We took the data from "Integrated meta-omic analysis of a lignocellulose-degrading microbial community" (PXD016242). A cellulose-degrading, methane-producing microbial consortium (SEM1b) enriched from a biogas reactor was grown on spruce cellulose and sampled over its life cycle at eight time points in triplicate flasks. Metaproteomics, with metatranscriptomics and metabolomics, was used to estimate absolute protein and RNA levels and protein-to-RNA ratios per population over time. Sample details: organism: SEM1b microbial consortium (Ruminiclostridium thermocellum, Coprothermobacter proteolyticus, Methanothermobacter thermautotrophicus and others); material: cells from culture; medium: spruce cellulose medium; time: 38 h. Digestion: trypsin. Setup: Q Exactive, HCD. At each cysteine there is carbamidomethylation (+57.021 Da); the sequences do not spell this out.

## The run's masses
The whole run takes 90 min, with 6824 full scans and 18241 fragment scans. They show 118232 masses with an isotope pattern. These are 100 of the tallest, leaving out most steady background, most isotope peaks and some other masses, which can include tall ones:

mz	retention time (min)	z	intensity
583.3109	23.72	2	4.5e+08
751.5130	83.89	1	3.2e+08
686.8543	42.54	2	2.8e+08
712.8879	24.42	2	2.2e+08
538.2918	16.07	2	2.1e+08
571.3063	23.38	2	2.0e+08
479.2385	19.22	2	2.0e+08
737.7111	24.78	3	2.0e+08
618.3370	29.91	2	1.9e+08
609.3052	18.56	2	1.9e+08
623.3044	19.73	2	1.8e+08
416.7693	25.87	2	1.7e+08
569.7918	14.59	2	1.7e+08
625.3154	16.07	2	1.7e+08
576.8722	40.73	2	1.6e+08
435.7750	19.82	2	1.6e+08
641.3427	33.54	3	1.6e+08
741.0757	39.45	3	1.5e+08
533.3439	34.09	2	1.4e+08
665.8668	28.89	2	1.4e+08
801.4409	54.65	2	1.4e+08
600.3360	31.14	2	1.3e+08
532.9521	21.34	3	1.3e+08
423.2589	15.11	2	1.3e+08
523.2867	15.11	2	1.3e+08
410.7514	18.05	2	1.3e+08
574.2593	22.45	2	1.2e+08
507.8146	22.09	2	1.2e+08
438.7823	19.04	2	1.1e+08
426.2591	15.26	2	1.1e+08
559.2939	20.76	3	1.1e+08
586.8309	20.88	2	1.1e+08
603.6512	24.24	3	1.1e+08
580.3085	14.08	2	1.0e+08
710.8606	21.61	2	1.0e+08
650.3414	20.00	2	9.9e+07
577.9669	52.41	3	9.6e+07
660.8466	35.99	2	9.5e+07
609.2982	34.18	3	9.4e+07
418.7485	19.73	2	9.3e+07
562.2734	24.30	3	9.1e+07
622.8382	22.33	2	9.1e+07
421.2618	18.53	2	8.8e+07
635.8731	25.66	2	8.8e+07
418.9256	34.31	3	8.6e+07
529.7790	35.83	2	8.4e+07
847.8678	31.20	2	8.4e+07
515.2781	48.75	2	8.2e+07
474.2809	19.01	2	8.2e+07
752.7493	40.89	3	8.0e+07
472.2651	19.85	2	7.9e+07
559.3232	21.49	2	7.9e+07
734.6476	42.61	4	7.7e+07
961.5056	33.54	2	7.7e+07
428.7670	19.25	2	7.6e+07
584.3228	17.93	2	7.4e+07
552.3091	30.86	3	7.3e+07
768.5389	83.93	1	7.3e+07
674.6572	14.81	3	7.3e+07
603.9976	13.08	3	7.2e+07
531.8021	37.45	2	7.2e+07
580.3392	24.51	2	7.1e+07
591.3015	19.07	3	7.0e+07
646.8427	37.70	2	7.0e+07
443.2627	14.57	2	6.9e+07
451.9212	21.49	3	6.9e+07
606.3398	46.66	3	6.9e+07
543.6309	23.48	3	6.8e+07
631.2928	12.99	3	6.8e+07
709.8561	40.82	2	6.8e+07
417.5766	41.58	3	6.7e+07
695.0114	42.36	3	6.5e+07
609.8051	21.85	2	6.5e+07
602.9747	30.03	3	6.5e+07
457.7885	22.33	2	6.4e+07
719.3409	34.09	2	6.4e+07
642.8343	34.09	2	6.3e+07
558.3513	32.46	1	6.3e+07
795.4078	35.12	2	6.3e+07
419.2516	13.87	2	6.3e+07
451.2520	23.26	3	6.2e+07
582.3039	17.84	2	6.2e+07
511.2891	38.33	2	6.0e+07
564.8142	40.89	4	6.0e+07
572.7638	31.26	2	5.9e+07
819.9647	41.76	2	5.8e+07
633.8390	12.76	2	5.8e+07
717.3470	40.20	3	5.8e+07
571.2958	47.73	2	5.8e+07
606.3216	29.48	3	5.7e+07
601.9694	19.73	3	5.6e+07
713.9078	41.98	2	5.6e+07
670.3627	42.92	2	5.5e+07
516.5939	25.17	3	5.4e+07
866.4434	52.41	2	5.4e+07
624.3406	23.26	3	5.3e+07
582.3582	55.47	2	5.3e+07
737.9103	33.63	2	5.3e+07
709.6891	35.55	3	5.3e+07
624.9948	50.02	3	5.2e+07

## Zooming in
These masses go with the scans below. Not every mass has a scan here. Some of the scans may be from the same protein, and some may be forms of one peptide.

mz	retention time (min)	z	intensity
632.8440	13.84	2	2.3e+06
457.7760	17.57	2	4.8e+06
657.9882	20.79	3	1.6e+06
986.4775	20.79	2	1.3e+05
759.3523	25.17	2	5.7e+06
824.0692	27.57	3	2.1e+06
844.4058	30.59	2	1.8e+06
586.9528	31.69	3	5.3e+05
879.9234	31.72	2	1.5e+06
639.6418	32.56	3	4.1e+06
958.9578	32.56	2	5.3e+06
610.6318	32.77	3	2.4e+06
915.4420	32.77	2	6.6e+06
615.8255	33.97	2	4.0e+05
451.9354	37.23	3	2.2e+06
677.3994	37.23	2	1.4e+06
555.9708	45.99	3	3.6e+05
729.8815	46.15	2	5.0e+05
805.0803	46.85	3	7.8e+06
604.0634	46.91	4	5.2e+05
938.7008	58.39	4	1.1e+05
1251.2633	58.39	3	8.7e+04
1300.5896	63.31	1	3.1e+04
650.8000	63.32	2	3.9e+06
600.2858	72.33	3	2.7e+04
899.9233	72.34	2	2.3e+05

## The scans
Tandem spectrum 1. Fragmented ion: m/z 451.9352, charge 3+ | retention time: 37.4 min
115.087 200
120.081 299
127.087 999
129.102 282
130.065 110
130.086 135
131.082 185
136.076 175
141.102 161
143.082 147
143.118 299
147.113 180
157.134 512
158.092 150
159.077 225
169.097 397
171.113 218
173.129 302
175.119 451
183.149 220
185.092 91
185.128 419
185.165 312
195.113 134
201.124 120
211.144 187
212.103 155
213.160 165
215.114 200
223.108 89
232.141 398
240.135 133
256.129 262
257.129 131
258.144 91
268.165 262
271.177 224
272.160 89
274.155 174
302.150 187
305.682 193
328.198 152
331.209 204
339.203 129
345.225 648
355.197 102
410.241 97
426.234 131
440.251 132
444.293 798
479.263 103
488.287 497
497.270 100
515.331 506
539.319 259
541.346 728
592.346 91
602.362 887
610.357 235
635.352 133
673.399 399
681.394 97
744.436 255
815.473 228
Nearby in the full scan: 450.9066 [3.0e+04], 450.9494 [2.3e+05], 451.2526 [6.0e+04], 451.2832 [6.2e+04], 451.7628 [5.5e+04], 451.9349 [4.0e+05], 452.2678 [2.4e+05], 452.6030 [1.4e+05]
Ion assignments: y(6)+ 602.362; y(4)+ 444.293; y(3)+ 345.225; a(2)+ 157.134; y(5)+ 515.331; y(1)+ 175.119; b(2)+ 185.128; y(7)+ 673.399; y(2)+ 232.141; internal PA 169.097; internal VL-CO 185.165; internal AV-CO 143.118; internal ASP 256.129; internal PAV 268.165; b(6)+ 539.319; y(8)+ 744.436; b(7)+ 610.357; y(9)+ 815.473; internal AS 159.077; internal AV 171.113; internal AA-CO 115.087; y(2)-NH3+ 215.114; internal AS-CO 131.082; internal VL 213.160; internal PA-CO 141.102; y(3)-NH3+ 328.198; y(1)-NH3+ 158.092; internal AA 143.082; internal SAV-H2O 240.135; b(5)+ 440.251; internal PAVA 339.203; internal SPAV 355.197; b(8)+ 681.394; internal PAVAA 410.241; b(7)-H2O+ 592.346; internal SAV 258.144; internal SP 185.092; b(3)+ 272.160
Peptide: LASPAVAAASAVLGR
How sure: 0.99
Runners-up: none
From: 3-isopropylmalate dehydratase large subunit (leuC, A3DHI4, Acetivibrio thermocellus)

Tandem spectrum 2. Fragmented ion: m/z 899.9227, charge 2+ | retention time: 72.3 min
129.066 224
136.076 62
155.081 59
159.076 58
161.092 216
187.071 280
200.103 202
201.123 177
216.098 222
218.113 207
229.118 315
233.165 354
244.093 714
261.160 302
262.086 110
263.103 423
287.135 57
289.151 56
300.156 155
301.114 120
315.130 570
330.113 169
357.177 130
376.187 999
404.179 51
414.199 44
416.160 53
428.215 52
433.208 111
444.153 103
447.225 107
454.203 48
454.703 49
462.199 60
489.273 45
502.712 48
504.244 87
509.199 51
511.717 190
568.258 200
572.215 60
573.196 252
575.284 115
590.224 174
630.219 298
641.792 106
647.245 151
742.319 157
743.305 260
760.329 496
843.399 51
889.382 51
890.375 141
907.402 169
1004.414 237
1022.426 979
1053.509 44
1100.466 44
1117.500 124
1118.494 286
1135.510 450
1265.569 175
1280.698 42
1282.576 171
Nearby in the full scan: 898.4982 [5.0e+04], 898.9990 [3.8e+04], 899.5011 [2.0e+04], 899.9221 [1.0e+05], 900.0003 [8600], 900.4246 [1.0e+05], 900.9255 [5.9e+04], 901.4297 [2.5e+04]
Ion assignments: internal LFD 376.187; b(9)+ 1022.426; internal NE 244.093; internal DAGA 315.130; b(7)+ 760.329; b(10)+ 1135.510; internal FD 263.103; internal LF-CO 233.165; internal DI 229.118; internal LF 261.160; b(6)-NH3+ 630.219; internal EG 187.071; b(7)-NH3+ 743.305; b(5)-NH3+ 573.196; b(9)-H2O+ 1004.414; internal AG 129.066; internal NE-CO 216.098; y(2)+ 161.092; y(3)+ 218.113; b(2)+ 200.103; internal DI-CO 201.123; b(5)+ 590.224; b(11)+ 1282.576; b(8)+ 907.402; b(3)-NH3+ 330.113; b(7)-H2O+ 742.319; internal EGL 300.156; b(6)+ 647.245; b(8)-NH3+ 890.375; internal IDAG 357.177; b(10)-H2O+ 1117.500; internal NEG 301.114; internal GLFD 433.208; internal M[+15.9949]N 262.086; internal EGLF 447.225; b(4)-NH3+ 444.153; b(5)-H2O+ 572.215; internal EG-CO 159.076; y(4)+ 289.151; b(8)-CH4SO+ 843.399; y(5)+ 404.179; b(8)-H2O+ 889.382; internal LFDI 489.273; internal NEGL 414.199
Peptide: QAM[+15.9949]NEGLFDIFIDAGAA
How sure: 0.99
Runners-up: none
From: 3-isopropylmalate dehydratase large subunit (leuC, A3DHI4, Acetivibrio thermocellus)

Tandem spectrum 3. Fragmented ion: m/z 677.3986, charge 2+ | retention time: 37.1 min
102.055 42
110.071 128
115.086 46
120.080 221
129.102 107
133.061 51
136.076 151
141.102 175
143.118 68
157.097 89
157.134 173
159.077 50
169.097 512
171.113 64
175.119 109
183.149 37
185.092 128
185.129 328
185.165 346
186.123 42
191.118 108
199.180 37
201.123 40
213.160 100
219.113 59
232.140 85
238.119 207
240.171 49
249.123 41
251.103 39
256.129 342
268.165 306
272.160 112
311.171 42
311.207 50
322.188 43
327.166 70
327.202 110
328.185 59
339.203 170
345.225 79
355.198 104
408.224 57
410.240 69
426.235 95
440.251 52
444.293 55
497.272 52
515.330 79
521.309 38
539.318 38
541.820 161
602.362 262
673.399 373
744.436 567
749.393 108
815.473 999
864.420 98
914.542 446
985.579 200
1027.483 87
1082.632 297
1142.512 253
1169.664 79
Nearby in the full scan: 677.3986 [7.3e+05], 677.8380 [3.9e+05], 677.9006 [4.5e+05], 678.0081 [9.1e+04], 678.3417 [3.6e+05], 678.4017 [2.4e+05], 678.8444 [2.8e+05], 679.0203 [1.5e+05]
The same neutral mass as scan 1, in a different charge state and at about the same time. Shared peaks include scan 1's y(2)+, y(3)+, y(4)+, y(5)+, y(6)+, y(7)+, y(8)+ and y(9)+.
Ion assignments: y(9)+ 815.473; y(8)+ 744.436; internal PA 169.097; y(10)+ 914.542; y(7)+ 673.399; internal VL-CO 185.165; internal ASP 256.129; b(2)+ 185.129; internal PAV 268.165; y(12)+ 1082.632; y(6)+ 602.362; internal ASP-H2O 238.119; y(11)+ 985.579; internal PA-CO 141.102; a(2)+ 157.134; internal PAVA 339.203; y(12)++ 541.820; internal SP 185.092; b(3)+ 272.160; y(1)+ 175.119; internal SPAV 355.198; internal VL 213.160; internal SP-CO 157.097; y(2)+ 232.140; y(5)+ 515.330; y(3)+ 345.225; y(13)+ 1169.664; internal ASPA 327.166; internal PAVAA 410.240; internal AV-CO 143.118; internal AV 171.113; y(4)+ 444.293; b(5)+ 440.251; internal AS 159.077; b(6)-H2O+ 521.309; b(6)+ 539.318
Peptide: LASPAVAAASAVLGR
How sure: 0.99
Runners-up: none
From: 3-isopropylmalate dehydratase large subunit (leuC, A3DHI4, Acetivibrio thermocellus)

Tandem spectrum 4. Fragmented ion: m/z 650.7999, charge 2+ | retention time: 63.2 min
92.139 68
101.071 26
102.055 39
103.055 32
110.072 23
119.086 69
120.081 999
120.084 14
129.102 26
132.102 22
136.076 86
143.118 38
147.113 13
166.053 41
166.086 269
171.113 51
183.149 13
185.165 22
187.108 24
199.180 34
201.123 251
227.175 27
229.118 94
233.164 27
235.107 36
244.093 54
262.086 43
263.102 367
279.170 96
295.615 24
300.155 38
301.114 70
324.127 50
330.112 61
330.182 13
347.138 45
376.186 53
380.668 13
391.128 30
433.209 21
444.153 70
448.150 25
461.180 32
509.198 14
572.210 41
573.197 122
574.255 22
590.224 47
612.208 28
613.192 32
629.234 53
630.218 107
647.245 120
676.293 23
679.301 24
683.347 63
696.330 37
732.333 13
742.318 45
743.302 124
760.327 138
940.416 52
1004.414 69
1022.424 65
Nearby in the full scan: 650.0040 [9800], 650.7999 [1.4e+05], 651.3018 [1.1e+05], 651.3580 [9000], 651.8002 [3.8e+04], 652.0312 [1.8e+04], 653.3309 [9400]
Relative to scan 2, the neutral mass is about 498.25 Da lighter. The peaks in common include that scan's b(5)+, b(6)+, b(7)+ and b(9)+.
Ion assignments: imm F 120.081; internal FD 263.102; y(1)+ 166.086; internal DI-CO 201.123; b(7)+ 760.327; b(7)-NH3+ 743.302; b(5)-NH3+ 573.197; b(6)+ 647.245; b(6)-NH3+ 630.218; y(2)+ 279.170; internal DI 229.118; b(4)-NH3+ 444.153; internal NEG 301.114; b(9)-H2O+ 1004.414; b(9)+ 1022.424; b(3)-NH3+ 330.112; internal NE 244.093; y(3)-H2O+ 376.186; b(6)-H2O+ 629.234; internal GL 171.113; b(5)+ 590.224; b(3)+ 347.138; b(7)-H2O+ 742.318; internal M[+15.9949]N 262.086; b(5)-H2O+ 572.210; imm E 102.055; internal GL-CO 143.118; internal EGL 300.155; b(7)-CH4SO+ 696.330; internal FD-CO 235.107; b(4)+ 461.180; internal M[+15.9949]NE 391.128; a(1)+ 101.071; internal M[+15.9949]NEG 448.150; internal GLFD 433.209; a(7)+ 732.333
Peptide: QAM[+15.9949]NEGLFDIF
How sure: 0.99
Runners-up: none
From: 3-isopropylmalate dehydratase large subunit (leuC, A3DHI4, Acetivibrio thermocellus)

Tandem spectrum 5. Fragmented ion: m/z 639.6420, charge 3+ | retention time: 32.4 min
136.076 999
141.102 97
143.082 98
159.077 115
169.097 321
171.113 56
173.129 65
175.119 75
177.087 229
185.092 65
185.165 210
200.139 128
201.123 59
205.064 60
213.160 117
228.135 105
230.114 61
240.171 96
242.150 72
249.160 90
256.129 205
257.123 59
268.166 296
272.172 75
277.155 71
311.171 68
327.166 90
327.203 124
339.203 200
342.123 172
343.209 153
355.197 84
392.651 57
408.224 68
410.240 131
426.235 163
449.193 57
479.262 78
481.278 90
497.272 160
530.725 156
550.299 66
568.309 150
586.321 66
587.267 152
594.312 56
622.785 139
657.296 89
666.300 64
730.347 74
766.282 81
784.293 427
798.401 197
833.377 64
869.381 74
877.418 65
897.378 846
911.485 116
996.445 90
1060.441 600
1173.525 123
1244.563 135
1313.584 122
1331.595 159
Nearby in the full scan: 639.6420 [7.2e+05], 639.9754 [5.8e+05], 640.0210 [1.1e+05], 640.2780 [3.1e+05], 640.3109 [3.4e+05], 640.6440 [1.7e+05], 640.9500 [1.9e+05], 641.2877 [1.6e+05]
Ion assignments: imm Y 136.076; b(8)+ 897.378; b(9)+ 1060.441; b(7)+ 784.293; internal PA 169.097; internal PAV 268.166; y(2)+ 177.087; internal ASP 256.129; internal PAVA 339.203; b(3)+ 342.123; b(12)+ 1331.595; b(9)++ 530.725; b(10)++ 587.267; y(7)-H2O+ 568.309; b(11)++ 622.785; b(11)+ 1244.563; internal PAVAA 410.240; b(10)+ 1173.525; b(12)-H2O+ 1313.584; y(2)-H2O+ 159.077; internal AA 143.082; internal PA-CO 141.102; internal IY-CO 249.160; internal PAVAAA 481.278; internal ASPA 327.166; b(9)-CH4SO+ 996.445; b(12)-H2O++ 657.296; internal SPAV 355.197; b(7)-H2O+ 766.282; a(8)+ 869.381; internal AVA 242.150; internal IY 277.155; y(7)+ 586.321; internal SP 185.092; b(8)-CH4SO+ 833.377; b(12)++ 666.300; y(3)-H2O+ 230.114; b(2)+ 205.064; b(7)++ 392.651; b(8)++ 449.193; internal AV 171.113
Peptide: M[+15.9949]GHPESEIYLASPAVAAAS
How sure: 0.98
Runners-up: none
From: 3-isopropylmalate dehydratase large subunit (leuC, A3DHI4, Acetivibrio thermocellus)

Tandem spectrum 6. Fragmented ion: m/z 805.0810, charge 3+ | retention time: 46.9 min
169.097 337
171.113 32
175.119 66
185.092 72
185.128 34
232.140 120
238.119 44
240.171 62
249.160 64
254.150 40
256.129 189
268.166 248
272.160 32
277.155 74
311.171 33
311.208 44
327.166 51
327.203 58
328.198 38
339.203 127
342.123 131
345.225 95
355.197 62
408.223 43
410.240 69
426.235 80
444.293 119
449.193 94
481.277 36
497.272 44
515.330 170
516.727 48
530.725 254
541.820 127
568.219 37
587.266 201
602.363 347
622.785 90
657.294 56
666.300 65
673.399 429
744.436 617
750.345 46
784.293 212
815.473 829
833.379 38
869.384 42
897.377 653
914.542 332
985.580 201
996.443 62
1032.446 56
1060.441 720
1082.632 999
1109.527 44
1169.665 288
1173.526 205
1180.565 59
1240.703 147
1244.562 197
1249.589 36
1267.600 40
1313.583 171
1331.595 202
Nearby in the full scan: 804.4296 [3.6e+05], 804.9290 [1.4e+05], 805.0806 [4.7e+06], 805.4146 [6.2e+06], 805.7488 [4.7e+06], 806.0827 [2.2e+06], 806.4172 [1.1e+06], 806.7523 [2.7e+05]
Compared with scan 5, this peptide measures about 496.32 Da heavier. The peaks in common include that scan's b(9)+, b(9)++, b(10)+, b(10)++, b(11)+, b(11)++, b(12)+ and b(12)++. Moved by the same mass: scan 5's y(2)+ to 673.399 (y(7)+ here), y(7)+ to 1082.632 (y(12)+ here).
Ion assignments: y(12)+ 1082.632; y(9)+ 815.473; b(9)+ 1060.441; b(8)+ 897.377; y(8)+ 744.436; y(7)+ 673.399; y(6)+ 602.363; internal PA 169.097; y(10)+ 914.542; y(13)+ 1169.665; b(9)++ 530.725; internal PAV 268.166; b(7)+ 784.293; b(10)+ 1173.526; b(12)+ 1331.595; b(10)++ 587.266; y(11)+ 985.580; b(11)+ 1244.562; internal ASP 256.129; b(12)-H2O+ 1313.583; y(5)+ 515.330; y(14)+ 1240.703; b(3)+ 342.123; internal PAVA 339.203; y(12)++ 541.820; y(2)+ 232.140; y(4)+ 444.293; y(3)+ 345.225; b(8)++ 449.193; b(11)++ 622.785; internal IY 277.155; internal SP 185.092; internal PAVAA 410.240; y(1)+ 175.119; b(12)++ 666.300; internal IY-CO 249.160; b(9)-CH4SO+ 996.443; internal SPAV 355.197; b(11)-CH4SO+ 1180.565; b(12)-H2O++ 657.294; a(9)+ 1032.446; internal ASPA 327.166; b(14)++ 750.345; b(10)-CH4SO+ 1109.527; internal ASP-H2O 238.119; a(8)+ 869.384; internal LAS-H2O 254.150; b(12)-CH4SO+ 1267.600; y(3)-NH3+ 328.198; b(8)-CH4SO+ 833.379; b(5)+ 568.219; internal PAVAAA 481.277; internal LA 185.128; internal AV 171.113; internal LAS 272.160
Peptide: M[+15.9949]GHPESEIYLASPAVAAASAVLGR
How sure: 0.99
Runners-up: none
From: 3-isopropylmalate dehydratase large subunit (leuC, A3DHI4, Acetivibrio thermocellus)

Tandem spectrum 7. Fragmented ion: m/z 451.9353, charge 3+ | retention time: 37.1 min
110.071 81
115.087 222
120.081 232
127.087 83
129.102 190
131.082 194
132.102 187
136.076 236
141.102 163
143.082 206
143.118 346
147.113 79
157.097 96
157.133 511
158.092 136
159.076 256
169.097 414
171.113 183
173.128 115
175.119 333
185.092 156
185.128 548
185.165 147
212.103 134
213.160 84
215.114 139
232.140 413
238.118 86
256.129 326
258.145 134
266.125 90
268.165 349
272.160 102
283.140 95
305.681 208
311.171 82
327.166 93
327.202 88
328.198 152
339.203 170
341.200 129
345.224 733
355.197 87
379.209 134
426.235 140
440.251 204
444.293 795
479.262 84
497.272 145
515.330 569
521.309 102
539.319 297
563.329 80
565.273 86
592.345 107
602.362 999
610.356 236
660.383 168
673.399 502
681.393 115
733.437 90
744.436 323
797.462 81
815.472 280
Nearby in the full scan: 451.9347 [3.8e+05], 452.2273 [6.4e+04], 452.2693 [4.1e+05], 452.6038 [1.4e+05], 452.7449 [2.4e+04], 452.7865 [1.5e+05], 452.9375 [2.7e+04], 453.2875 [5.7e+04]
The same precursor as scan 1 and at about the same time. Recurring here: scan 1's y(2)+, y(3)+, y(4)+, y(5)+, y(6)+, y(7)+, y(8)+ and y(9)+.
Ion assignments: y(6)+ 602.362; y(4)+ 444.293; y(3)+ 345.224; y(5)+ 515.330; b(2)+ 185.128; a(2)+ 157.133; y(7)+ 673.399; internal PA 169.097; y(2)+ 232.140; internal PAV 268.165; internal AV-CO 143.118; y(1)+ 175.119; internal ASP 256.129; y(8)+ 744.436; b(6)+ 539.319; y(9)+ 815.472; internal AS 159.076; b(7)+ 610.356; internal AA-CO 115.087; internal AA 143.082; b(5)+ 440.251; internal AS-CO 131.082; internal AV 171.113; internal PAVA 339.203; internal PA-CO 141.102; internal SP 185.092; y(3)-NH3+ 328.198; internal VL-CO 185.165; y(2)-NH3+ 215.114; y(1)-NH3+ 158.092; internal SAV 258.145; b(8)+ 681.393; b(7)-H2O+ 592.345; b(3)+ 272.160; b(6)-H2O+ 521.309; internal SP-CO 157.097; internal ASPA 327.166; internal SPAV 355.197; internal ASP-H2O 238.118; internal VL 213.160; y(9)-H2O+ 797.462
Peptide: LASPAVAAASAVLGR
How sure: 0.99
Runners-up: none
From: 3-isopropylmalate dehydratase large subunit (leuC, A3DHI4, Acetivibrio thermocellus)

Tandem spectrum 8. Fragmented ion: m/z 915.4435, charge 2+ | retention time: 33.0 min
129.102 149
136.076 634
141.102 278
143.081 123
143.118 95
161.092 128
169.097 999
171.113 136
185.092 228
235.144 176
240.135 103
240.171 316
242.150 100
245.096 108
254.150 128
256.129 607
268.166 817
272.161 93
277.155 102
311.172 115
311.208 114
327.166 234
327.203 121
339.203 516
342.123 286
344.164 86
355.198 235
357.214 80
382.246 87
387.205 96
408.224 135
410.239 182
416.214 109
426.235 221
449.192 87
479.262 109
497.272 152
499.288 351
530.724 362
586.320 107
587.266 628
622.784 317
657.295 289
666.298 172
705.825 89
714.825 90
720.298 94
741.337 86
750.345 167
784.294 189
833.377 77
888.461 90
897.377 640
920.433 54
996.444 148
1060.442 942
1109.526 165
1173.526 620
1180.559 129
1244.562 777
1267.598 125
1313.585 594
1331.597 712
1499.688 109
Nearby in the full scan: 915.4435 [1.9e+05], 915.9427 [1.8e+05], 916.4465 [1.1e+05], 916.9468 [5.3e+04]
Compared with scan 5, the neutral mass is about 87.03 Da lighter. Shared peaks include that scan's b(9)+, b(9)++, b(10)+, b(10)++, b(11)+, b(11)++, b(12)+ and b(12)++. Moved by the same mass: that scan's y(7)+ to 499.288 (y(6)+ here).
Ion assignments: internal PA 169.097; b(9)+ 1060.442; internal PAV 268.166; b(11)+ 1244.562; b(12)+ 1331.597; b(8)+ 897.377; imm Y 136.076; b(10)++ 587.266; b(10)+ 1173.526; internal ASP 256.129; b(12)-H2O+ 1313.585; internal PAVA 339.203; b(9)++ 530.724; y(6)+ 499.288; b(11)++ 622.784; b(12)-H2O++ 657.295; b(3)+ 342.123; internal PA-CO 141.102; internal SPAV 355.198; internal ASPA 327.166; internal SP 185.092; b(7)+ 784.294; internal PAVAA 410.239; b(12)++ 666.298; b(14)++ 750.345; b(10)-CH4SO+ 1109.526; b(9)-CH4SO+ 996.444; internal AV 171.113; b(11)-CH4SO+ 1180.559; internal LAS-H2O 254.150; y(2)+ 161.092; b(12)-CH4SO+ 1267.598; y(2)-H2O+ 143.081; b(14)+ 1499.688; y(7)+ 586.320; internal IY 277.155; internal AVA 242.150; internal AV-CO 143.118; b(7)-CH4SO+ 720.298; internal LAS 272.161; b(13)++ 714.825; b(13)-H2O++ 705.825; b(14)-H2O++ 741.337; b(8)-CH4SO+ 833.377
Peptide: M[+15.9949]GHPESEIYLASPAVAAA
How sure: 0.90
Runners-up: MGH[+15.9949]PESEIYLASPAVAAA (prob. 0.05)
From: 3-isopropylmalate dehydratase large subunit (leuC, A3DHI4, Acetivibrio thermocellus)

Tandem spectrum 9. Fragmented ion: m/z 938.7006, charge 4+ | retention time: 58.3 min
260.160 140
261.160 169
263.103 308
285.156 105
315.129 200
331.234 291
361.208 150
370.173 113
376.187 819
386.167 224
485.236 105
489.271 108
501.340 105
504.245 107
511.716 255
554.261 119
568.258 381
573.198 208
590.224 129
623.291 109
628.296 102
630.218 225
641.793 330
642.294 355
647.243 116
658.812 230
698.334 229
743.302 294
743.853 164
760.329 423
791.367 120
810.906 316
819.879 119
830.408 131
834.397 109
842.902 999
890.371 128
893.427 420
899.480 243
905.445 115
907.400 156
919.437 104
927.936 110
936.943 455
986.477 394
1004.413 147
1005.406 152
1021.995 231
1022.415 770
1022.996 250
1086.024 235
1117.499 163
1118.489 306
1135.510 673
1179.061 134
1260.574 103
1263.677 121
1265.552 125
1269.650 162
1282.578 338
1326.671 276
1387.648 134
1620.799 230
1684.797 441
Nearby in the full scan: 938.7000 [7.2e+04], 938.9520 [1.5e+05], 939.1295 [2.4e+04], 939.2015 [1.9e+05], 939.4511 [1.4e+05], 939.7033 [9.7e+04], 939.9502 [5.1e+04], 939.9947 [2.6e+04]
Compared with scan 2, this peptide measures about 1952.94 Da heavier. The peaks in common include scan 2's b(5)+, b(6)+, b(7)+, b(8)+, b(10)+ and b(11)+.
Ion assignments: y(16)++ 842.902; internal LFD 376.187; b(10)+ 1135.510; y(18)++ 936.943; y(16)+ 1684.797; b(7)+ 760.329; y(17)++ 893.427; y(19)++ 986.477; b(11)+ 1282.578; y(16)-CH4SO++ 810.906; internal FD 263.103; b(10)-NH3+ 1118.489; b(7)-NH3+ 743.302; y(3)+ 331.234; y(13)+ 1326.671; y(9)+ 899.480; y(22)++ 1086.024; y(20)++ 1021.995; y(16)-CH4SO+ 1620.799; b(6)-NH3+ 630.218; b(5)-NH3+ 573.198; internal DAGA 315.129; internal LF 261.160; y(14)++ 743.853; b(10)-H2O+ 1117.499; y(12)+ 1269.650; b(8)+ 907.400; b(9)-NH3+ 1005.406; b(9)-H2O+ 1004.413; y(24)++ 1179.061; b(5)+ 590.224; b(8)-NH3+ 890.371; b(11)-NH3+ 1265.552; b(6)+ 647.243; y(18)-H2O++ 927.936; y(16)-NH3++ 834.397; internal LFDI 489.271; y(5)+ 501.340
Peptide: QAM[+15.9949]NEGLFDIFIDAGAAVSTPTCGPCLGGHM[+15.9949]GILAK
How sure: 0.99
Runners-up: none
From: 3-isopropylmalate dehydratase large subunit (leuC, A3DHI4, Acetivibrio thermocellus)

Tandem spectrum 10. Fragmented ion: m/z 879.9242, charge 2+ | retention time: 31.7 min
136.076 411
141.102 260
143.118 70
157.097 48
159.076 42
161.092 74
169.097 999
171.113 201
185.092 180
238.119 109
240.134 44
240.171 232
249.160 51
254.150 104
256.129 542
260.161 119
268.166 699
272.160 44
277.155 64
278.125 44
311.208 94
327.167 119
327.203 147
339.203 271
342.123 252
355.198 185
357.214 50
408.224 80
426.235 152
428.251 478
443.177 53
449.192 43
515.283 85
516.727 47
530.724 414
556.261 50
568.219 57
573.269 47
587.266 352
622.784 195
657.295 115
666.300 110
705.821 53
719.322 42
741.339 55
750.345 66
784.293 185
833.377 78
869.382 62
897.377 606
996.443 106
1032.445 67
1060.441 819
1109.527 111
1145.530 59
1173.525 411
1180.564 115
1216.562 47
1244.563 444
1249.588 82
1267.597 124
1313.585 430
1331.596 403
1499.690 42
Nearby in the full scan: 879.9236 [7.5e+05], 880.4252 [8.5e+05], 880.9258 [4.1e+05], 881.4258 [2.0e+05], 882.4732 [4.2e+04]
Against scan 8, this peptide measures about 71.04 Da lighter. Shared peaks include scan 8's b(10)++, b(11)+, b(11)++, b(12)+, b(12)++, b(14)+, b(14)++ and y(2)+. Moved by the same mass: that scan's y(6)+ to 428.251 (y(5)+ here), y(7)+ to 515.283 (y(6)+ here).
Ion assignments: internal PA 169.097; b(9)+ 1060.441; internal PAV 268.166; b(8)+ 897.377; internal ASP 256.129; y(5)+ 428.251; b(11)+ 1244.563; b(12)-H2O+ 1313.585; b(9)++ 530.724; b(10)+ 1173.525; imm Y 136.076; b(12)+ 1331.596; b(10)++ 587.266; internal PAVA 339.203; internal PA-CO 141.102; b(3)+ 342.123; internal AV 171.113; b(11)++ 622.784; internal SPAV 355.198; b(7)+ 784.293; internal SP 185.092; b(12)-CH4SO+ 1267.597; y(3)+ 260.161; internal ASPA 327.167; b(11)-CH4SO+ 1180.564; b(12)-H2O++ 657.295; b(10)-CH4SO+ 1109.527; b(12)++ 666.300; internal ASP-H2O 238.119; b(9)-CH4SO+ 996.443; internal LAS-H2O 254.150; y(6)+ 515.283; b(8)-CH4SO+ 833.377; y(2)+ 161.092; internal AV-CO 143.118; a(9)+ 1032.445; b(14)++ 750.345; internal IY 277.155; a(8)+ 869.382; a(10)+ 1145.530; b(5)+ 568.219; b(14)-H2O++ 741.339; b(13)-H2O++ 705.821; internal PESE 443.177; internal IY-CO 249.160; internal PESEI 556.261; internal SP-CO 157.097; a(11)+ 1216.562; b(3)-CH4SO+ 278.125; internal LAS 272.160; b(8)++ 449.192; b(14)+ 1499.690; internal AS 159.076; internal PESEIY 719.322
Peptide: M[+15.9949]GHPESEIYLASPAVAA
How sure: 0.95
Runners-up: none
From: 3-isopropylmalate dehydratase large subunit (leuC, A3DHI4, Acetivibrio thermocellus)

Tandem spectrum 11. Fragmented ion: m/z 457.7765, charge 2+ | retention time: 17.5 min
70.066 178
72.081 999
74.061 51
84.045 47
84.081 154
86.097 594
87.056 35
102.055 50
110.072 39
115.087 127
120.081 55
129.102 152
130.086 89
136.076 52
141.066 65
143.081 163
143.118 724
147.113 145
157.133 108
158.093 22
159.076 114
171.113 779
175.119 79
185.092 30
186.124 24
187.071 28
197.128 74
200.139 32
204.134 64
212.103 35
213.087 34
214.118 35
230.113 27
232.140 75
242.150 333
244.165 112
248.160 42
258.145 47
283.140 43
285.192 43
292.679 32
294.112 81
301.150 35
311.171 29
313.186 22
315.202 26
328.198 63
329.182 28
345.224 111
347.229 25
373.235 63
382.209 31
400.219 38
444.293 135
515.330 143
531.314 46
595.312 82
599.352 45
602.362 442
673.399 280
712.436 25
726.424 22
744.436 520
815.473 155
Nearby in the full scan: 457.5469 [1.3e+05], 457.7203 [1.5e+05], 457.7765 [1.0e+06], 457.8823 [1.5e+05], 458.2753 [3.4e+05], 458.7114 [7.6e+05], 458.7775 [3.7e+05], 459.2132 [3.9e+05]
Against scan 3, this peptide measures about 439.24 Da lighter. Recurring here: that scan's y(2)+, y(3)+, y(4)+, y(5)+, y(6)+, y(7)+, y(8)+ and y(9)+.
Ion assignments: imm V 72.081; b(2)+ 171.113; a(2)+ 143.118; imm L/I 86.097; y(8)+ 744.436; y(6)+ 602.362; b(3)+ 242.150; y(7)+ 673.399; internal AA 143.081; y(9)+ 815.473; y(5)+ 515.330; y(4)+ 444.293; internal AA-CO 115.087; internal AS 159.076; y(3)+ 345.224; y(1)+ 175.119; y(2)+ 232.140; internal AS-H2O 141.066; y(3)-NH3+ 328.198; internal SAV 258.145; a(4)+ 285.192; b(5)+ 400.219; internal AAA 214.118; internal AAS-H2O 212.103; internal AAAS 301.150; y(6)-H2O++ 292.679; b(5)-H2O+ 382.209; internal ASAV 329.182; internal AAS 230.113; b(4)+ 313.186; y(8)-H2O+ 726.424; y(1)-NH3+ 158.093
Peptide: VAAASAVLGR
How sure: 0.99
Runners-up: none
From: 3-isopropylmalate dehydratase large subunit (leuC, A3DHI4, Acetivibrio thermocellus)

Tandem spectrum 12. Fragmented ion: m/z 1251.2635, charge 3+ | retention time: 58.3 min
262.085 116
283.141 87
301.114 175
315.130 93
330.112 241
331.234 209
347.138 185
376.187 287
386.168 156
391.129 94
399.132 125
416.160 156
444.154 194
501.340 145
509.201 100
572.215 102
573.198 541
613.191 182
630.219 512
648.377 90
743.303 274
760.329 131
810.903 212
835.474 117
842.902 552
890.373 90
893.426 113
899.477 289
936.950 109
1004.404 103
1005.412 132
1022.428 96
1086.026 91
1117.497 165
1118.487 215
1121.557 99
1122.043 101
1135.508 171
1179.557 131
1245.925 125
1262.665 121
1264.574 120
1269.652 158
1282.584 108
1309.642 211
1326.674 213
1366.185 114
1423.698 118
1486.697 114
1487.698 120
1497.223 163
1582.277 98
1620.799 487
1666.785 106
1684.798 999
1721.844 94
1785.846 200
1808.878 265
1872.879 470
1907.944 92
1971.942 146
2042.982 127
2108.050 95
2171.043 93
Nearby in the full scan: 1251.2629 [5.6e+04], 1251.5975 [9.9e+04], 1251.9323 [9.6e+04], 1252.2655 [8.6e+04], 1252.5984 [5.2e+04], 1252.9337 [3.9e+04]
Same neutral mass as scan 9, at another charge and at about the same time. The peaks in common include that scan's y(9)+, y(12)+, y(13)+, y(16)+, y(16)++, y(17)++, y(18)++ and y(22)++.
Ion assignments: y(16)+ 1684.798; y(16)++ 842.902; b(5)-NH3+ 573.198; b(6)-NH3+ 630.219; y(16)-CH4SO+ 1620.799; y(18)+ 1872.879; y(9)+ 899.477; internal LFD 376.187; b(7)-NH3+ 743.303; y(18)-CH4SO+ 1808.878; b(3)-NH3+ 330.112; b(10)-NH3+ 1118.487; y(13)+ 1326.674; y(16)-CH4SO++ 810.903; y(13)-NH3+ 1309.642; y(3)+ 331.234; y(17)+ 1785.846; b(4)-NH3+ 444.154; b(3)+ 347.138; internal NEG 301.114; b(10)+ 1135.508; b(10)-H2O+ 1117.497; y(12)+ 1269.652; internal PTCG 416.160; y(19)+ 1971.942; y(5)+ 501.340; b(7)+ 760.329; y(20)+ 2042.982; y(13)-CH4SO+ 1262.665; y(14)+ isotope 1487.698; b(11)-H2O+ 1264.574; y(9)-CH4SO+ 835.474; internal M[+15.9949]N 262.085; y(14)+ 1486.697; y(17)++ 893.426; y(18)++ 936.950; b(11)+ 1282.584; y(16)-H2O+ 1666.785; b(5)-H2O+ 572.215; b(9)+ 1022.428; y(17)-CH4SO+ 1721.844; internal M[+15.9949]NE 391.129; y(22)+ 2171.043; internal DAGA 315.130; y(19)-CH4SO+ 1907.944; y(22)++ 1086.026; b(8)-NH3+ 890.373; y(6)+ 648.377; b(3)-CH4SO+ 283.141
Peptide: QAM[+15.9949]NEGLFDIFIDAGAAVSTPTCGPCLGGHM[+15.9949]GILAK
How sure: 0.99
Runners-up: none
From: 3-isopropylmalate dehydratase large subunit (leuC, A3DHI4, Acetivibrio thermocellus)

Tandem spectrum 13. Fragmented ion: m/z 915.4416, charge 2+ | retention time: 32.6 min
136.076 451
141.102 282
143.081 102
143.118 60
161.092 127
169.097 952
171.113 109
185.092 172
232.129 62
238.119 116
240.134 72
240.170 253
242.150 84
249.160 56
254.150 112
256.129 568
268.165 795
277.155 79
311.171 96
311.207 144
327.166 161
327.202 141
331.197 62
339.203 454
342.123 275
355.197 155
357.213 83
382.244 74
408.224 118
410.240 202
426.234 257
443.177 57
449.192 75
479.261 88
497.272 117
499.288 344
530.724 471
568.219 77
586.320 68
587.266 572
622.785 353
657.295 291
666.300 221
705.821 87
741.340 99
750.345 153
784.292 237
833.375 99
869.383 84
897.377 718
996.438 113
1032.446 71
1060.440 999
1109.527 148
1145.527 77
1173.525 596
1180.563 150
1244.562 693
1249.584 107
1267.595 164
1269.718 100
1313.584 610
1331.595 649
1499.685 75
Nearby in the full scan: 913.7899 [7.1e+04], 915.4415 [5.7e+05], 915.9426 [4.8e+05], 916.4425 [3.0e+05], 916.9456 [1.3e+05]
The same precursor as scan 8 and at about the same time. Shared peaks include that scan's b(11)++, b(12)+, b(12)++, b(14)+, b(14)++, y(2)+, y(6)+ and y(7)+.
Ion assignments: b(9)+ 1060.440; internal PA 169.097; internal PAV 268.165; b(8)+ 897.377; b(11)+ 1244.562; b(12)+ 1331.595; b(12)-H2O+ 1313.584; b(10)+ 1173.525; b(10)++ 587.266; internal ASP 256.129; b(9)++ 530.724; internal PAVA 339.203; imm Y 136.076; b(11)++ 622.785; y(6)+ 499.288; b(12)-H2O++ 657.295; internal PA-CO 141.102; b(3)+ 342.123; b(7)+ 784.292; b(12)++ 666.300; internal PAVAA 410.240; internal SP 185.092; b(12)-CH4SO+ 1267.595; internal ASPA 327.166; internal SPAV 355.197; b(14)++ 750.345; b(11)-CH4SO+ 1180.563; b(10)-CH4SO+ 1109.527; y(2)+ 161.092; internal ASP-H2O 238.119; b(9)-CH4SO+ 996.438; internal AV 171.113; y(2)-H2O+ 143.081; b(14)-H2O++ 741.340; b(8)-CH4SO+ 833.375; b(13)-H2O++ 705.821; a(8)+ 869.383; internal AVA 242.150; internal IY 277.155; b(5)+ 568.219; a(10)+ 1145.527; b(14)+ 1499.685; a(9)+ 1032.446; y(7)+ 586.320; y(4)+ 331.197; y(3)+ 232.129; internal AV-CO 143.118; internal PESE 443.177; internal IY-CO 249.160
Peptide: M[+15.9949]GHPESEIYLASPAVAAA
How sure: 0.90
Runners-up: MGH[+15.9949]PESEIYLASPAVAAA (prob. 0.05)
From: 3-isopropylmalate dehydratase large subunit (leuC, A3DHI4, Acetivibrio thermocellus)

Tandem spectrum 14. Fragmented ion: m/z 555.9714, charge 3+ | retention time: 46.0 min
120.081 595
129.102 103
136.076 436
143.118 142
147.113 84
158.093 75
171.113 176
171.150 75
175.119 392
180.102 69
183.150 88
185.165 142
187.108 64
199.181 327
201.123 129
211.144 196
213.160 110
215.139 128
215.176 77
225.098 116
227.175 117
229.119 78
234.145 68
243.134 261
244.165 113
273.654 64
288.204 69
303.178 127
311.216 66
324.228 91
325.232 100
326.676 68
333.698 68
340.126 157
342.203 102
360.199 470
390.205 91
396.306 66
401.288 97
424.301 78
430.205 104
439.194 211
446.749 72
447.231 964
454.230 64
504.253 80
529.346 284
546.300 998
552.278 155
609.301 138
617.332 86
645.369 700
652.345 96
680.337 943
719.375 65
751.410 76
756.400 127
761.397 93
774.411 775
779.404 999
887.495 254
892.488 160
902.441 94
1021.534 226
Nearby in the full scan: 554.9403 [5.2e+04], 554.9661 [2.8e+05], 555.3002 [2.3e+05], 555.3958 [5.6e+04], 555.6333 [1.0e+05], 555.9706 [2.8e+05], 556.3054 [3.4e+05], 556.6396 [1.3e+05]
Ion assignments: b(8)+ 779.404; y(5)+ 546.300; y(4)+ 447.231; b(7)+ 680.337; y(7)+ 774.411; y(6)+ 645.369; y(3)+ 360.199; y(1)+ 175.119; internal IE 243.134; y(8)+ 887.495; b(10)+ 1021.534; b(4)+ 439.194; internal LG 171.113; b(9)+ 892.488; b(3)+ 340.126; b(5)+ 552.278; internal VL-CO 185.165; internal LG-CO 143.118; b(6)+ 609.301; internal EV-CO 201.123; internal IE-CO 215.139; y(2)+ 303.178; y(7)-H2O+ 756.400; b(2)+ 225.098; internal VL 213.160; y(4)-NH3+ 430.205; internal VIE 342.203; a(7)+ 652.345; b(8)-H2O+ 761.397; b(8)++ 390.205; internal EV 229.119; a(8)+ 751.410; y(1)-NH3+ 158.093; b(9)++ 446.749; y(5)++ 273.654; internal VS 187.108
Peptide: SHDVLGAVIEVVSGQR
How sure: 0.99
Runners-up: none
From: Beta-lactamase (Cst_c17230, L7VT47, Thermoclostridium stercorarium)

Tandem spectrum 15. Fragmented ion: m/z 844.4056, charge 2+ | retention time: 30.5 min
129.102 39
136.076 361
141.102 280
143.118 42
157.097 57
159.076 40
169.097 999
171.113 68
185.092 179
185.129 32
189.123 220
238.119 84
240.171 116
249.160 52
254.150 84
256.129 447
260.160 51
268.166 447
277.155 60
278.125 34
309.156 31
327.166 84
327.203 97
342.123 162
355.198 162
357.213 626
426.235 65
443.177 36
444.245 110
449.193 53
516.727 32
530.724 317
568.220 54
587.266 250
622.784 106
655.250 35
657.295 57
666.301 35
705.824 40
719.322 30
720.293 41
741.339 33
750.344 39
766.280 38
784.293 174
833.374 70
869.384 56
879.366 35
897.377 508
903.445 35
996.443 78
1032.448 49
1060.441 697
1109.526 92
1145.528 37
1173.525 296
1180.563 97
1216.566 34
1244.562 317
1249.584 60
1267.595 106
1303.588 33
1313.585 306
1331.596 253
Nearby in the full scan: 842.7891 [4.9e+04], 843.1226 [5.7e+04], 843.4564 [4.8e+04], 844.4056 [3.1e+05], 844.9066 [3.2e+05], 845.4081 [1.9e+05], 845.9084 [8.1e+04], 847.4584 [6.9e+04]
Against scan 10, this peptide measures about 71.04 Da lighter. The peaks in common include that scan's b(9)++, b(10)+, b(10)++, b(11)+, b(11)++, b(12)+, b(12)++ and b(14)++. Moved by the same mass: scan 10's y(3)+ to 189.123 (y(2)+ here), y(5)+ to 357.213 (y(4)+ here), y(6)+ to 444.245 (y(5)+ here).
Ion assignments: internal PA 169.097; b(9)+ 1060.441; y(4)+ 357.213; b(8)+ 897.377; internal ASP 256.129; internal PAV 268.166; imm Y 136.076; b(9)++ 530.724; b(11)+ 1244.562; b(12)-H2O+ 1313.585; b(10)+ 1173.525; internal PA-CO 141.102; b(12)+ 1331.596; b(10)++ 587.266; y(2)+ 189.123; internal SP 185.092; b(7)+ 784.293; b(3)+ 342.123; internal SPAV 355.198; y(5)+ 444.245; b(12)-CH4SO+ 1267.595; b(11)++ 622.784; b(11)-CH4SO+ 1180.563; b(10)-CH4SO+ 1109.526; internal ASPA 327.166; internal ASP-H2O 238.119; b(9)-CH4SO+ 996.443; b(8)-CH4SO+ 833.374; y(2)-H2O+ 171.113; y(5)-H2O+ 426.235; internal IY 277.155; internal SP-CO 157.097; b(12)-H2O++ 657.295; a(8)+ 869.384; b(5)+ 568.220; b(8)++ 449.193; internal IY-CO 249.160; y(3)+ 260.160; a(9)+ 1032.448; b(7)-CH4SO+ 720.293; b(13)-H2O++ 705.824; internal AS 159.076; b(14)++ 750.344; b(7)-H2O+ 766.280; a(10)+ 1145.528; internal PESE 443.177; b(12)++ 666.301; b(8)-H2O+ 879.366; b(6)+ 655.250; a(11)+ 1216.566; b(3)-CH4SO+ 278.125; b(14)-H2O++ 741.339; internal LA 185.129; internal PESEIY 719.322
Peptide: M[+15.9949]GHPESEIYLASPAVA
How sure: 0.95
Runners-up: none
From: 3-isopropylmalate dehydratase large subunit (leuC, A3DHI4, Acetivibrio thermocellus)

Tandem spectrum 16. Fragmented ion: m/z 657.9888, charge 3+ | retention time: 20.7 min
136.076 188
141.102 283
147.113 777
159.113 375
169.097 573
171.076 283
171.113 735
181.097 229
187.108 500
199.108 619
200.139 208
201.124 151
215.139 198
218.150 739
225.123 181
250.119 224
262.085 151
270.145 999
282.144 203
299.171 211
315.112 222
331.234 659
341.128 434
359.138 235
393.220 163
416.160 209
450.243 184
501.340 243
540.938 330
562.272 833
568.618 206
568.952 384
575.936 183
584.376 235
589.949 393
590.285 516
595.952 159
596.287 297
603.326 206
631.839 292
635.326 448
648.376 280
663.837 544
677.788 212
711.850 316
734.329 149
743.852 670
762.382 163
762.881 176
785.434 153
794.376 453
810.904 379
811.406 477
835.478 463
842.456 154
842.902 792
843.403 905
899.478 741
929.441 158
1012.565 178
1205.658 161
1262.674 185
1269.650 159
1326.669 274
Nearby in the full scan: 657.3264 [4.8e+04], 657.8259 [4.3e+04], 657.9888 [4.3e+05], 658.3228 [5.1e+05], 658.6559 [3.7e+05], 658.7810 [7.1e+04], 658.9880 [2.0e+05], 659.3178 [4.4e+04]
Compared with scan 12, this peptide measures about 1779.82 Da lighter. The peaks in common include that scan's y(3)+, y(5)+, y(6)+, y(9)+, y(12)+, y(13)+ and y(16)++.
Ion assignments: b(3)-H2O+ 270.145; y(16)++ isotope 843.403; y(16)+++ 562.272; y(16)++ 842.902; y(1)+ 147.113; y(9)+ 899.478; y(2)+ 218.150; internal LG 171.113; y(14)++ 743.852; y(3)+ 331.234; internal TP 199.108; b(2)-H2O+ 169.097; y(13)++ 663.837; b(2)+ 187.108; y(16)-CH4SO++ isotope 811.406; y(9)-CH4SO+ 835.478; y(15)++ 794.376; y(12)++ 635.326; internal PTC-H2O 341.128; y(16)-CH4SO++ 810.904; a(2)+ 159.113; y(14)-CH4SO++ 711.850; y(17)+++ isotope 596.287; y(13)-CH4SO++ 631.839; y(6)+ 648.376; y(13)+ 1326.669; y(5)+ 501.340; internal PTC 359.138; y(6)-CH4SO+ 584.376; internal TP-H2O 181.097; internal CGP 315.112; internal PTCG 416.160; y(2)-H2O+ 200.139; y(12)-CH4SO++ 603.326; y(13)-CH4SO+ 1262.674; y(9)++ 450.243; y(10)+ 1012.565; y(15)-CH4SO++ isotope 762.881; y(7)++ 393.220; y(15)-CH4SO++ 762.382; y(17)+++ 595.952; y(12)+ 1269.650; y(8)+ 842.456; y(7)+ 785.434; internal TC 262.085; y(2)-NH3+ 201.124
Peptide: VSTPTCGPCLGGHM[+15.9949]GILAK
How sure: 0.99
Runners-up: none
From: 3-isopropylmalate dehydratase large subunit (leuC, A3DHI4, Acetivibrio thermocellus)

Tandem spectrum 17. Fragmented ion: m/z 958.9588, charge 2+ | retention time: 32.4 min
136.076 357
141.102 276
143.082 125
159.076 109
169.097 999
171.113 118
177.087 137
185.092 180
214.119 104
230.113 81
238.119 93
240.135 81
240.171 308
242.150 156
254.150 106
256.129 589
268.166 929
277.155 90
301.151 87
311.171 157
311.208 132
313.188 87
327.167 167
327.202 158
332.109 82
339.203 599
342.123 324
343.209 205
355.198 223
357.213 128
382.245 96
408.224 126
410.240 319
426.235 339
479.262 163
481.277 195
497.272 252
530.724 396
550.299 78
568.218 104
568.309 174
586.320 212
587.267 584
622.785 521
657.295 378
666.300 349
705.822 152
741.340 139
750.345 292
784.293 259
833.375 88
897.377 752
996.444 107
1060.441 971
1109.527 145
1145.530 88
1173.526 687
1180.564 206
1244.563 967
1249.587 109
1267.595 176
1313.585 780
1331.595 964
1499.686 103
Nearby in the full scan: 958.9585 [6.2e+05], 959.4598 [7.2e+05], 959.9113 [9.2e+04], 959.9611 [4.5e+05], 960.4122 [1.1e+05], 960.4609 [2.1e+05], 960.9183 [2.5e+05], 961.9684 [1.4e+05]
Same neutral mass as scan 5, in a different charge state and at about the same time. Shared peaks include scan 5's b(10)+, b(10)++, b(11)+, b(11)++, b(12)+, b(12)++, y(2)+ and y(7)+.
Ion assignments: internal PA 169.097; b(9)+ 1060.441; b(11)+ 1244.563; b(12)+ 1331.595; internal PAV 268.166; b(12)-H2O+ 1313.585; b(8)+ 897.377; b(10)+ 1173.526; internal PAVA 339.203; internal ASP 256.129; b(10)++ 587.267; b(11)++ 622.785; b(9)++ 530.724; b(12)-H2O++ 657.295; imm Y 136.076; b(12)++ 666.300; b(3)+ 342.123; internal PAVAA 410.240; b(14)++ 750.345; internal PA-CO 141.102; b(7)+ 784.293; internal SPAV 355.198; y(7)+ 586.320; b(11)-CH4SO+ 1180.564; internal PAVAAA 481.277; internal SP 185.092; b(12)-CH4SO+ 1267.595; y(7)-H2O+ 568.309; internal ASPA 327.167; internal AVA 242.150; b(13)-H2O++ 705.822; b(10)-CH4SO+ 1109.527; b(14)-H2O++ 741.340; y(2)+ 177.087; internal AA 143.082; internal AV 171.113; y(2)-H2O+ 159.076; b(9)-CH4SO+ 996.444; internal AAA 214.119; b(5)+ 568.218; b(14)+ 1499.686; internal ASP-H2O 238.119; internal IY 277.155; b(8)-CH4SO+ 833.375; a(10)+ 1145.530; internal AVAA 313.188; y(4)-H2O+ 301.151; y(3)-H2O+ 230.113
Peptide: M[+15.9949]GHPESEIYLASPAVAAAS
How sure: 0.90
Runners-up: MGH[+15.9949]PESEIYLASPAVAAAS (prob. 0.10)
From: 3-isopropylmalate dehydratase large subunit (leuC, A3DHI4, Acetivibrio thermocellus)

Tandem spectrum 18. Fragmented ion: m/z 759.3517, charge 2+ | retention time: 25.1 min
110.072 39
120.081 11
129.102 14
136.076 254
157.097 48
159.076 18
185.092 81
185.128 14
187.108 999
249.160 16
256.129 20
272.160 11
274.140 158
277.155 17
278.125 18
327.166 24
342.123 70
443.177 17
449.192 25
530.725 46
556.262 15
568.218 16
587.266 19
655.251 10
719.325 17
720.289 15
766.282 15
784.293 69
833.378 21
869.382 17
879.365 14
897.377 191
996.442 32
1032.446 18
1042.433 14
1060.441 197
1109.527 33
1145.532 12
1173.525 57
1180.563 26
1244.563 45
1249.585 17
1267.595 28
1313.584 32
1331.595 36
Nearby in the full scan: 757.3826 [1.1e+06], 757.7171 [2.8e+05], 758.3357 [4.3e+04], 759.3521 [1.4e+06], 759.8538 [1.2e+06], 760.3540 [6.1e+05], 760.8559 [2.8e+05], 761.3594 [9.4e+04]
Relative to scan 15, this peptide measures about 170.11 Da lighter. Recurring here: that scan's b(8)+, b(8)++, b(9)+, b(9)++, b(10)+, b(10)++, b(11)+ and b(12)+. Shifted by that mass: scan 15's y(4)+ to 187.108 (y(2)+ here), y(5)+ to 274.140 (y(3)+ here).
Ion assignments: y(2)+ 187.108; imm Y 136.076; b(9)+ 1060.441; b(8)+ 897.377; y(3)+ 274.140; internal SP 185.092; b(3)+ 342.123; b(7)+ 784.293; b(10)+ 1173.525; internal SP-CO 157.097; b(9)++ 530.725; b(11)+ 1244.563; imm H 110.072; b(12)+ 1331.595; b(10)-CH4SO+ 1109.527; b(9)-CH4SO+ 996.442; b(12)-H2O+ 1313.584; b(12)-CH4SO+ 1267.595; b(11)-CH4SO+ 1180.563; b(8)++ 449.192; y(4)-H2O+ 327.166; b(8)-CH4SO+ 833.378; y(3)-H2O+ 256.129; b(10)++ 587.266; internal AS 159.076; b(3)-CH4SO+ 278.125; a(9)+ 1032.446; internal PESEIY 719.325; a(8)+ 869.382; internal IY 277.155; internal PESE 443.177; internal IY-CO 249.160; b(5)+ 568.218; internal PESEI 556.262; b(7)-H2O+ 766.282; b(8)-H2O+ 879.365; b(9)-H2O+ 1042.433; internal LA 185.128; a(10)+ 1145.532; internal LAS 272.160; b(6)+ 655.251
Peptide: M[+15.9949]GHPESEIYLASPA
How sure: 0.95
Runners-up: none
From: 3-isopropylmalate dehydratase large subunit (leuC, A3DHI4, Acetivibrio thermocellus)

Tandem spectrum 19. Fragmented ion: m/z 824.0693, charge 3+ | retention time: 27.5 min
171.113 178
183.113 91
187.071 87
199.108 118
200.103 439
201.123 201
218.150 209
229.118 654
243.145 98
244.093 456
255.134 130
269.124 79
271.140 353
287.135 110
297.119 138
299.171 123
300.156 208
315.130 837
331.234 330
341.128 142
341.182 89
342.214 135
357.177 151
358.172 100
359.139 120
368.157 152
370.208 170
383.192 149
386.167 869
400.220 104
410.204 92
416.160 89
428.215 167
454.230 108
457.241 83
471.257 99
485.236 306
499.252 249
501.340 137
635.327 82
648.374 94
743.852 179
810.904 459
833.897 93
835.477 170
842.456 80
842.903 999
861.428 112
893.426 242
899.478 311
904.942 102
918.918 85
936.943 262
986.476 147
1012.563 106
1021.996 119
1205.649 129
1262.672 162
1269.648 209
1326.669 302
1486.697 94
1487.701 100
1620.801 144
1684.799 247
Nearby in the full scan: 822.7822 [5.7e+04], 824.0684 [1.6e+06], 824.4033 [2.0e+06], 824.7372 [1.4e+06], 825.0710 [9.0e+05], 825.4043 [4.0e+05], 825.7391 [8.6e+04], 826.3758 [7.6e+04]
Relative to scan 16, the neutral mass is about 498.24 Da heavier. Shared peaks include scan 16's y(8)+, y(9)+, y(10)+, y(12)+, y(12)++, y(13)+, y(14)++ and y(16)++.
Ion assignments: y(16)++ 842.903; internal DAGA 315.130; b(2)+ 229.118; y(16)-CH4SO++ 810.904; internal DAG 244.093; internal AGA 200.103; internal AGAA 271.140; y(3)+ 331.234; y(9)+ 899.478; y(13)+ 1326.669; y(18)++ 936.943; b(6)+ 499.252; y(16)+ 1684.799; y(17)++ 893.426; y(2)+ 218.150; y(12)+ 1269.648; b(3)+ 300.156; a(2)+ 201.123; y(14)++ 743.852; internal AV 171.113; y(9)-CH4SO+ 835.477; b(5)+ 428.215; y(13)-CH4SO+ 1262.672; b(4)+ 357.177; y(19)++ 986.476; y(16)-CH4SO+ 1620.801; internal PTC-H2O 341.128; y(5)+ 501.340; y(12)-CH4SO+ 1205.649; internal GAAV 299.171; internal PTC 359.139; y(20)++ 1021.996; internal TP 199.108; y(17)-CH4SO++ 861.428; y(10)+ 1012.563; a(5)+ 400.220; y(18)-CH4SO++ 904.942; y(14)+ isotope 1487.701; a(6)+ 471.257; y(6)+ 648.374; y(14)+ 1486.697; y(16)-H2O++ 833.897; b(5)-H2O+ 410.204; internal PTCG 416.160; internal DA 187.071; y(12)++ 635.327; y(8)+ 842.456
Peptide: IDAGAAVSTPTCGPCLGGHM[+15.9949]GILAK
How sure: 0.99
Runners-up: none
From: 3-isopropylmalate dehydratase large subunit (leuC, A3DHI4, Acetivibrio thermocellus)

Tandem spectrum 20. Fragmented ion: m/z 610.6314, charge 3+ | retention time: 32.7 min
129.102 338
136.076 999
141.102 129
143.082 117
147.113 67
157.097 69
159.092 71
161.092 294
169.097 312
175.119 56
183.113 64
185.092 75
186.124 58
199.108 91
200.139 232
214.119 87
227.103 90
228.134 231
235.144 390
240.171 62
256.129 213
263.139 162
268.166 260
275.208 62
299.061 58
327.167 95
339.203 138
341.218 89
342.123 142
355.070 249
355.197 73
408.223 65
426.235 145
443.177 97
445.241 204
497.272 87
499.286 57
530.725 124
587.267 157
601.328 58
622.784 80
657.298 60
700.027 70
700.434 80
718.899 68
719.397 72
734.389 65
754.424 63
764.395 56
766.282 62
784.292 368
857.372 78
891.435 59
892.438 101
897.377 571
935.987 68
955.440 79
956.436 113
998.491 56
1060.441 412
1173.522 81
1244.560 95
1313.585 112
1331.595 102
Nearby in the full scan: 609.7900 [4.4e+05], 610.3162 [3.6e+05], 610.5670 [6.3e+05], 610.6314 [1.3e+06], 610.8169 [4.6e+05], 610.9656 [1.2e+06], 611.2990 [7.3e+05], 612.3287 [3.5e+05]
Same neutral mass as scan 8, in a different charge state and at about the same time. Recurring here: scan 8's b(9)++, b(10)+, b(10)++, b(11)+, b(11)++, b(12)+, y(2)+ and y(6)+.
Ion assignments: imm Y 136.076; b(8)+ 897.377; b(9)+ 1060.441; b(7)+ 784.292; y(2)+ 161.092; internal PAV 268.166; internal ASP 256.129; b(10)++ 587.267; b(3)+ 342.123; internal PAVA 339.203; b(9)++ 530.725; y(2)-H2O+ 143.082; b(12)-H2O+ 1313.585; b(12)+ 1331.595; internal PESE 443.177; b(11)+ 1244.560; internal ASPA 327.167; y(3)-H2O+ 214.119; b(10)+ 1173.522; b(11)++ 622.784; internal SPAV 355.197; b(7)-H2O+ 766.282; b(12)-H2O++ 657.298; y(6)+ 499.286
Peptide: M[+15.9949]GHPESEIYLASPAVAAA
How sure: 0.85
Runners-up: MGH[+15.9949]PESEIYLASPAVAAA (prob. 0.05)
From: 3-isopropylmalate dehydratase large subunit (leuC, A3DHI4, Acetivibrio thermocellus)

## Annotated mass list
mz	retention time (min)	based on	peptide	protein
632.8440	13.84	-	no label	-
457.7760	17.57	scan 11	VAAASAVLGR	leuC
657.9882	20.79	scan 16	VSTPTCGPCLGGHM[+15.9949]GILAK	leuC
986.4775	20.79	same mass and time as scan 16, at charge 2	VSTPTCGPCLGGHM[+15.9949]GILAK	leuC
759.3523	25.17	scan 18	M[+15.9949]GHPESEIYLASPA	leuC
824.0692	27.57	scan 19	IDAGAAVSTPTCGPCLGGHM[+15.9949]GILAK	leuC
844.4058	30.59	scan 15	M[+15.9949]GHPESEIYLASPAVA	leuC
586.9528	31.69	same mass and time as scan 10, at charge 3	M[+15.9949]GHPESEIYLASPAVAA	leuC
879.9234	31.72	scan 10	M[+15.9949]GHPESEIYLASPAVAA	leuC
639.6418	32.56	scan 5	M[+15.9949]GHPESEIYLASPAVAAAS	leuC
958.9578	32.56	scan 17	M[+15.9949]GHPESEIYLASPAVAAAS (site uncertain)	leuC
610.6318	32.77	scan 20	M[+15.9949]GHPESEIYLASPAVAAA (site uncertain)	leuC
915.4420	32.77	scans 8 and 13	M[+15.9949]GHPESEIYLASPAVAAA (site uncertain)	leuC
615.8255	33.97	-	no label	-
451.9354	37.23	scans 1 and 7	LASPAVAAASAVLGR	leuC
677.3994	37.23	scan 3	LASPAVAAASAVLGR	leuC
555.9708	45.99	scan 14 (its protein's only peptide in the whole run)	SHDVLGAVIEVVSGQR	Beta-lactamase (L7VT47) (rests on one peptide)
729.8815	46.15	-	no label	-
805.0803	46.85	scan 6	M[+15.9949]GHPESEIYLASPAVAAASAVLGR	leuC
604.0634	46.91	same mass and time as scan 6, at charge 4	M[+15.9949]GHPESEIYLASPAVAAASAVLGR	leuC
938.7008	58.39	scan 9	QAM[+15.9949]NEGLFDIFIDAGAAVSTPTCGPCLGGHM[+15.9949]GILAK	leuC
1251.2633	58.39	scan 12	QAM[+15.9949]NEGLFDIFIDAGAAVSTPTCGPCLGGHM[+15.9949]GILAK	leuC
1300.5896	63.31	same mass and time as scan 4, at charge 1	QAM[+15.9949]NEGLFDIF	leuC
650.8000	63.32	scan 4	QAM[+15.9949]NEGLFDIF	leuC
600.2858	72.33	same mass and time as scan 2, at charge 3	QAM[+15.9949]NEGLFDIFIDAGAA	leuC
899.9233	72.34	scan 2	QAM[+15.9949]NEGLFDIFIDAGAA	leuC

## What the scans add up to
- Scans 1, 2, 3, 4, 5, 6, 7, 8, 9, 10, 11, 12, 13, 15, 16, 17, 18, 19 and 20: 13 peptides of 3-isopropylmalate dehydratase large subunit (leuC, A3DHI4, Acetivibrio thermocellus). These scans cover residues 338-373 and 389-412 of its 419 residues.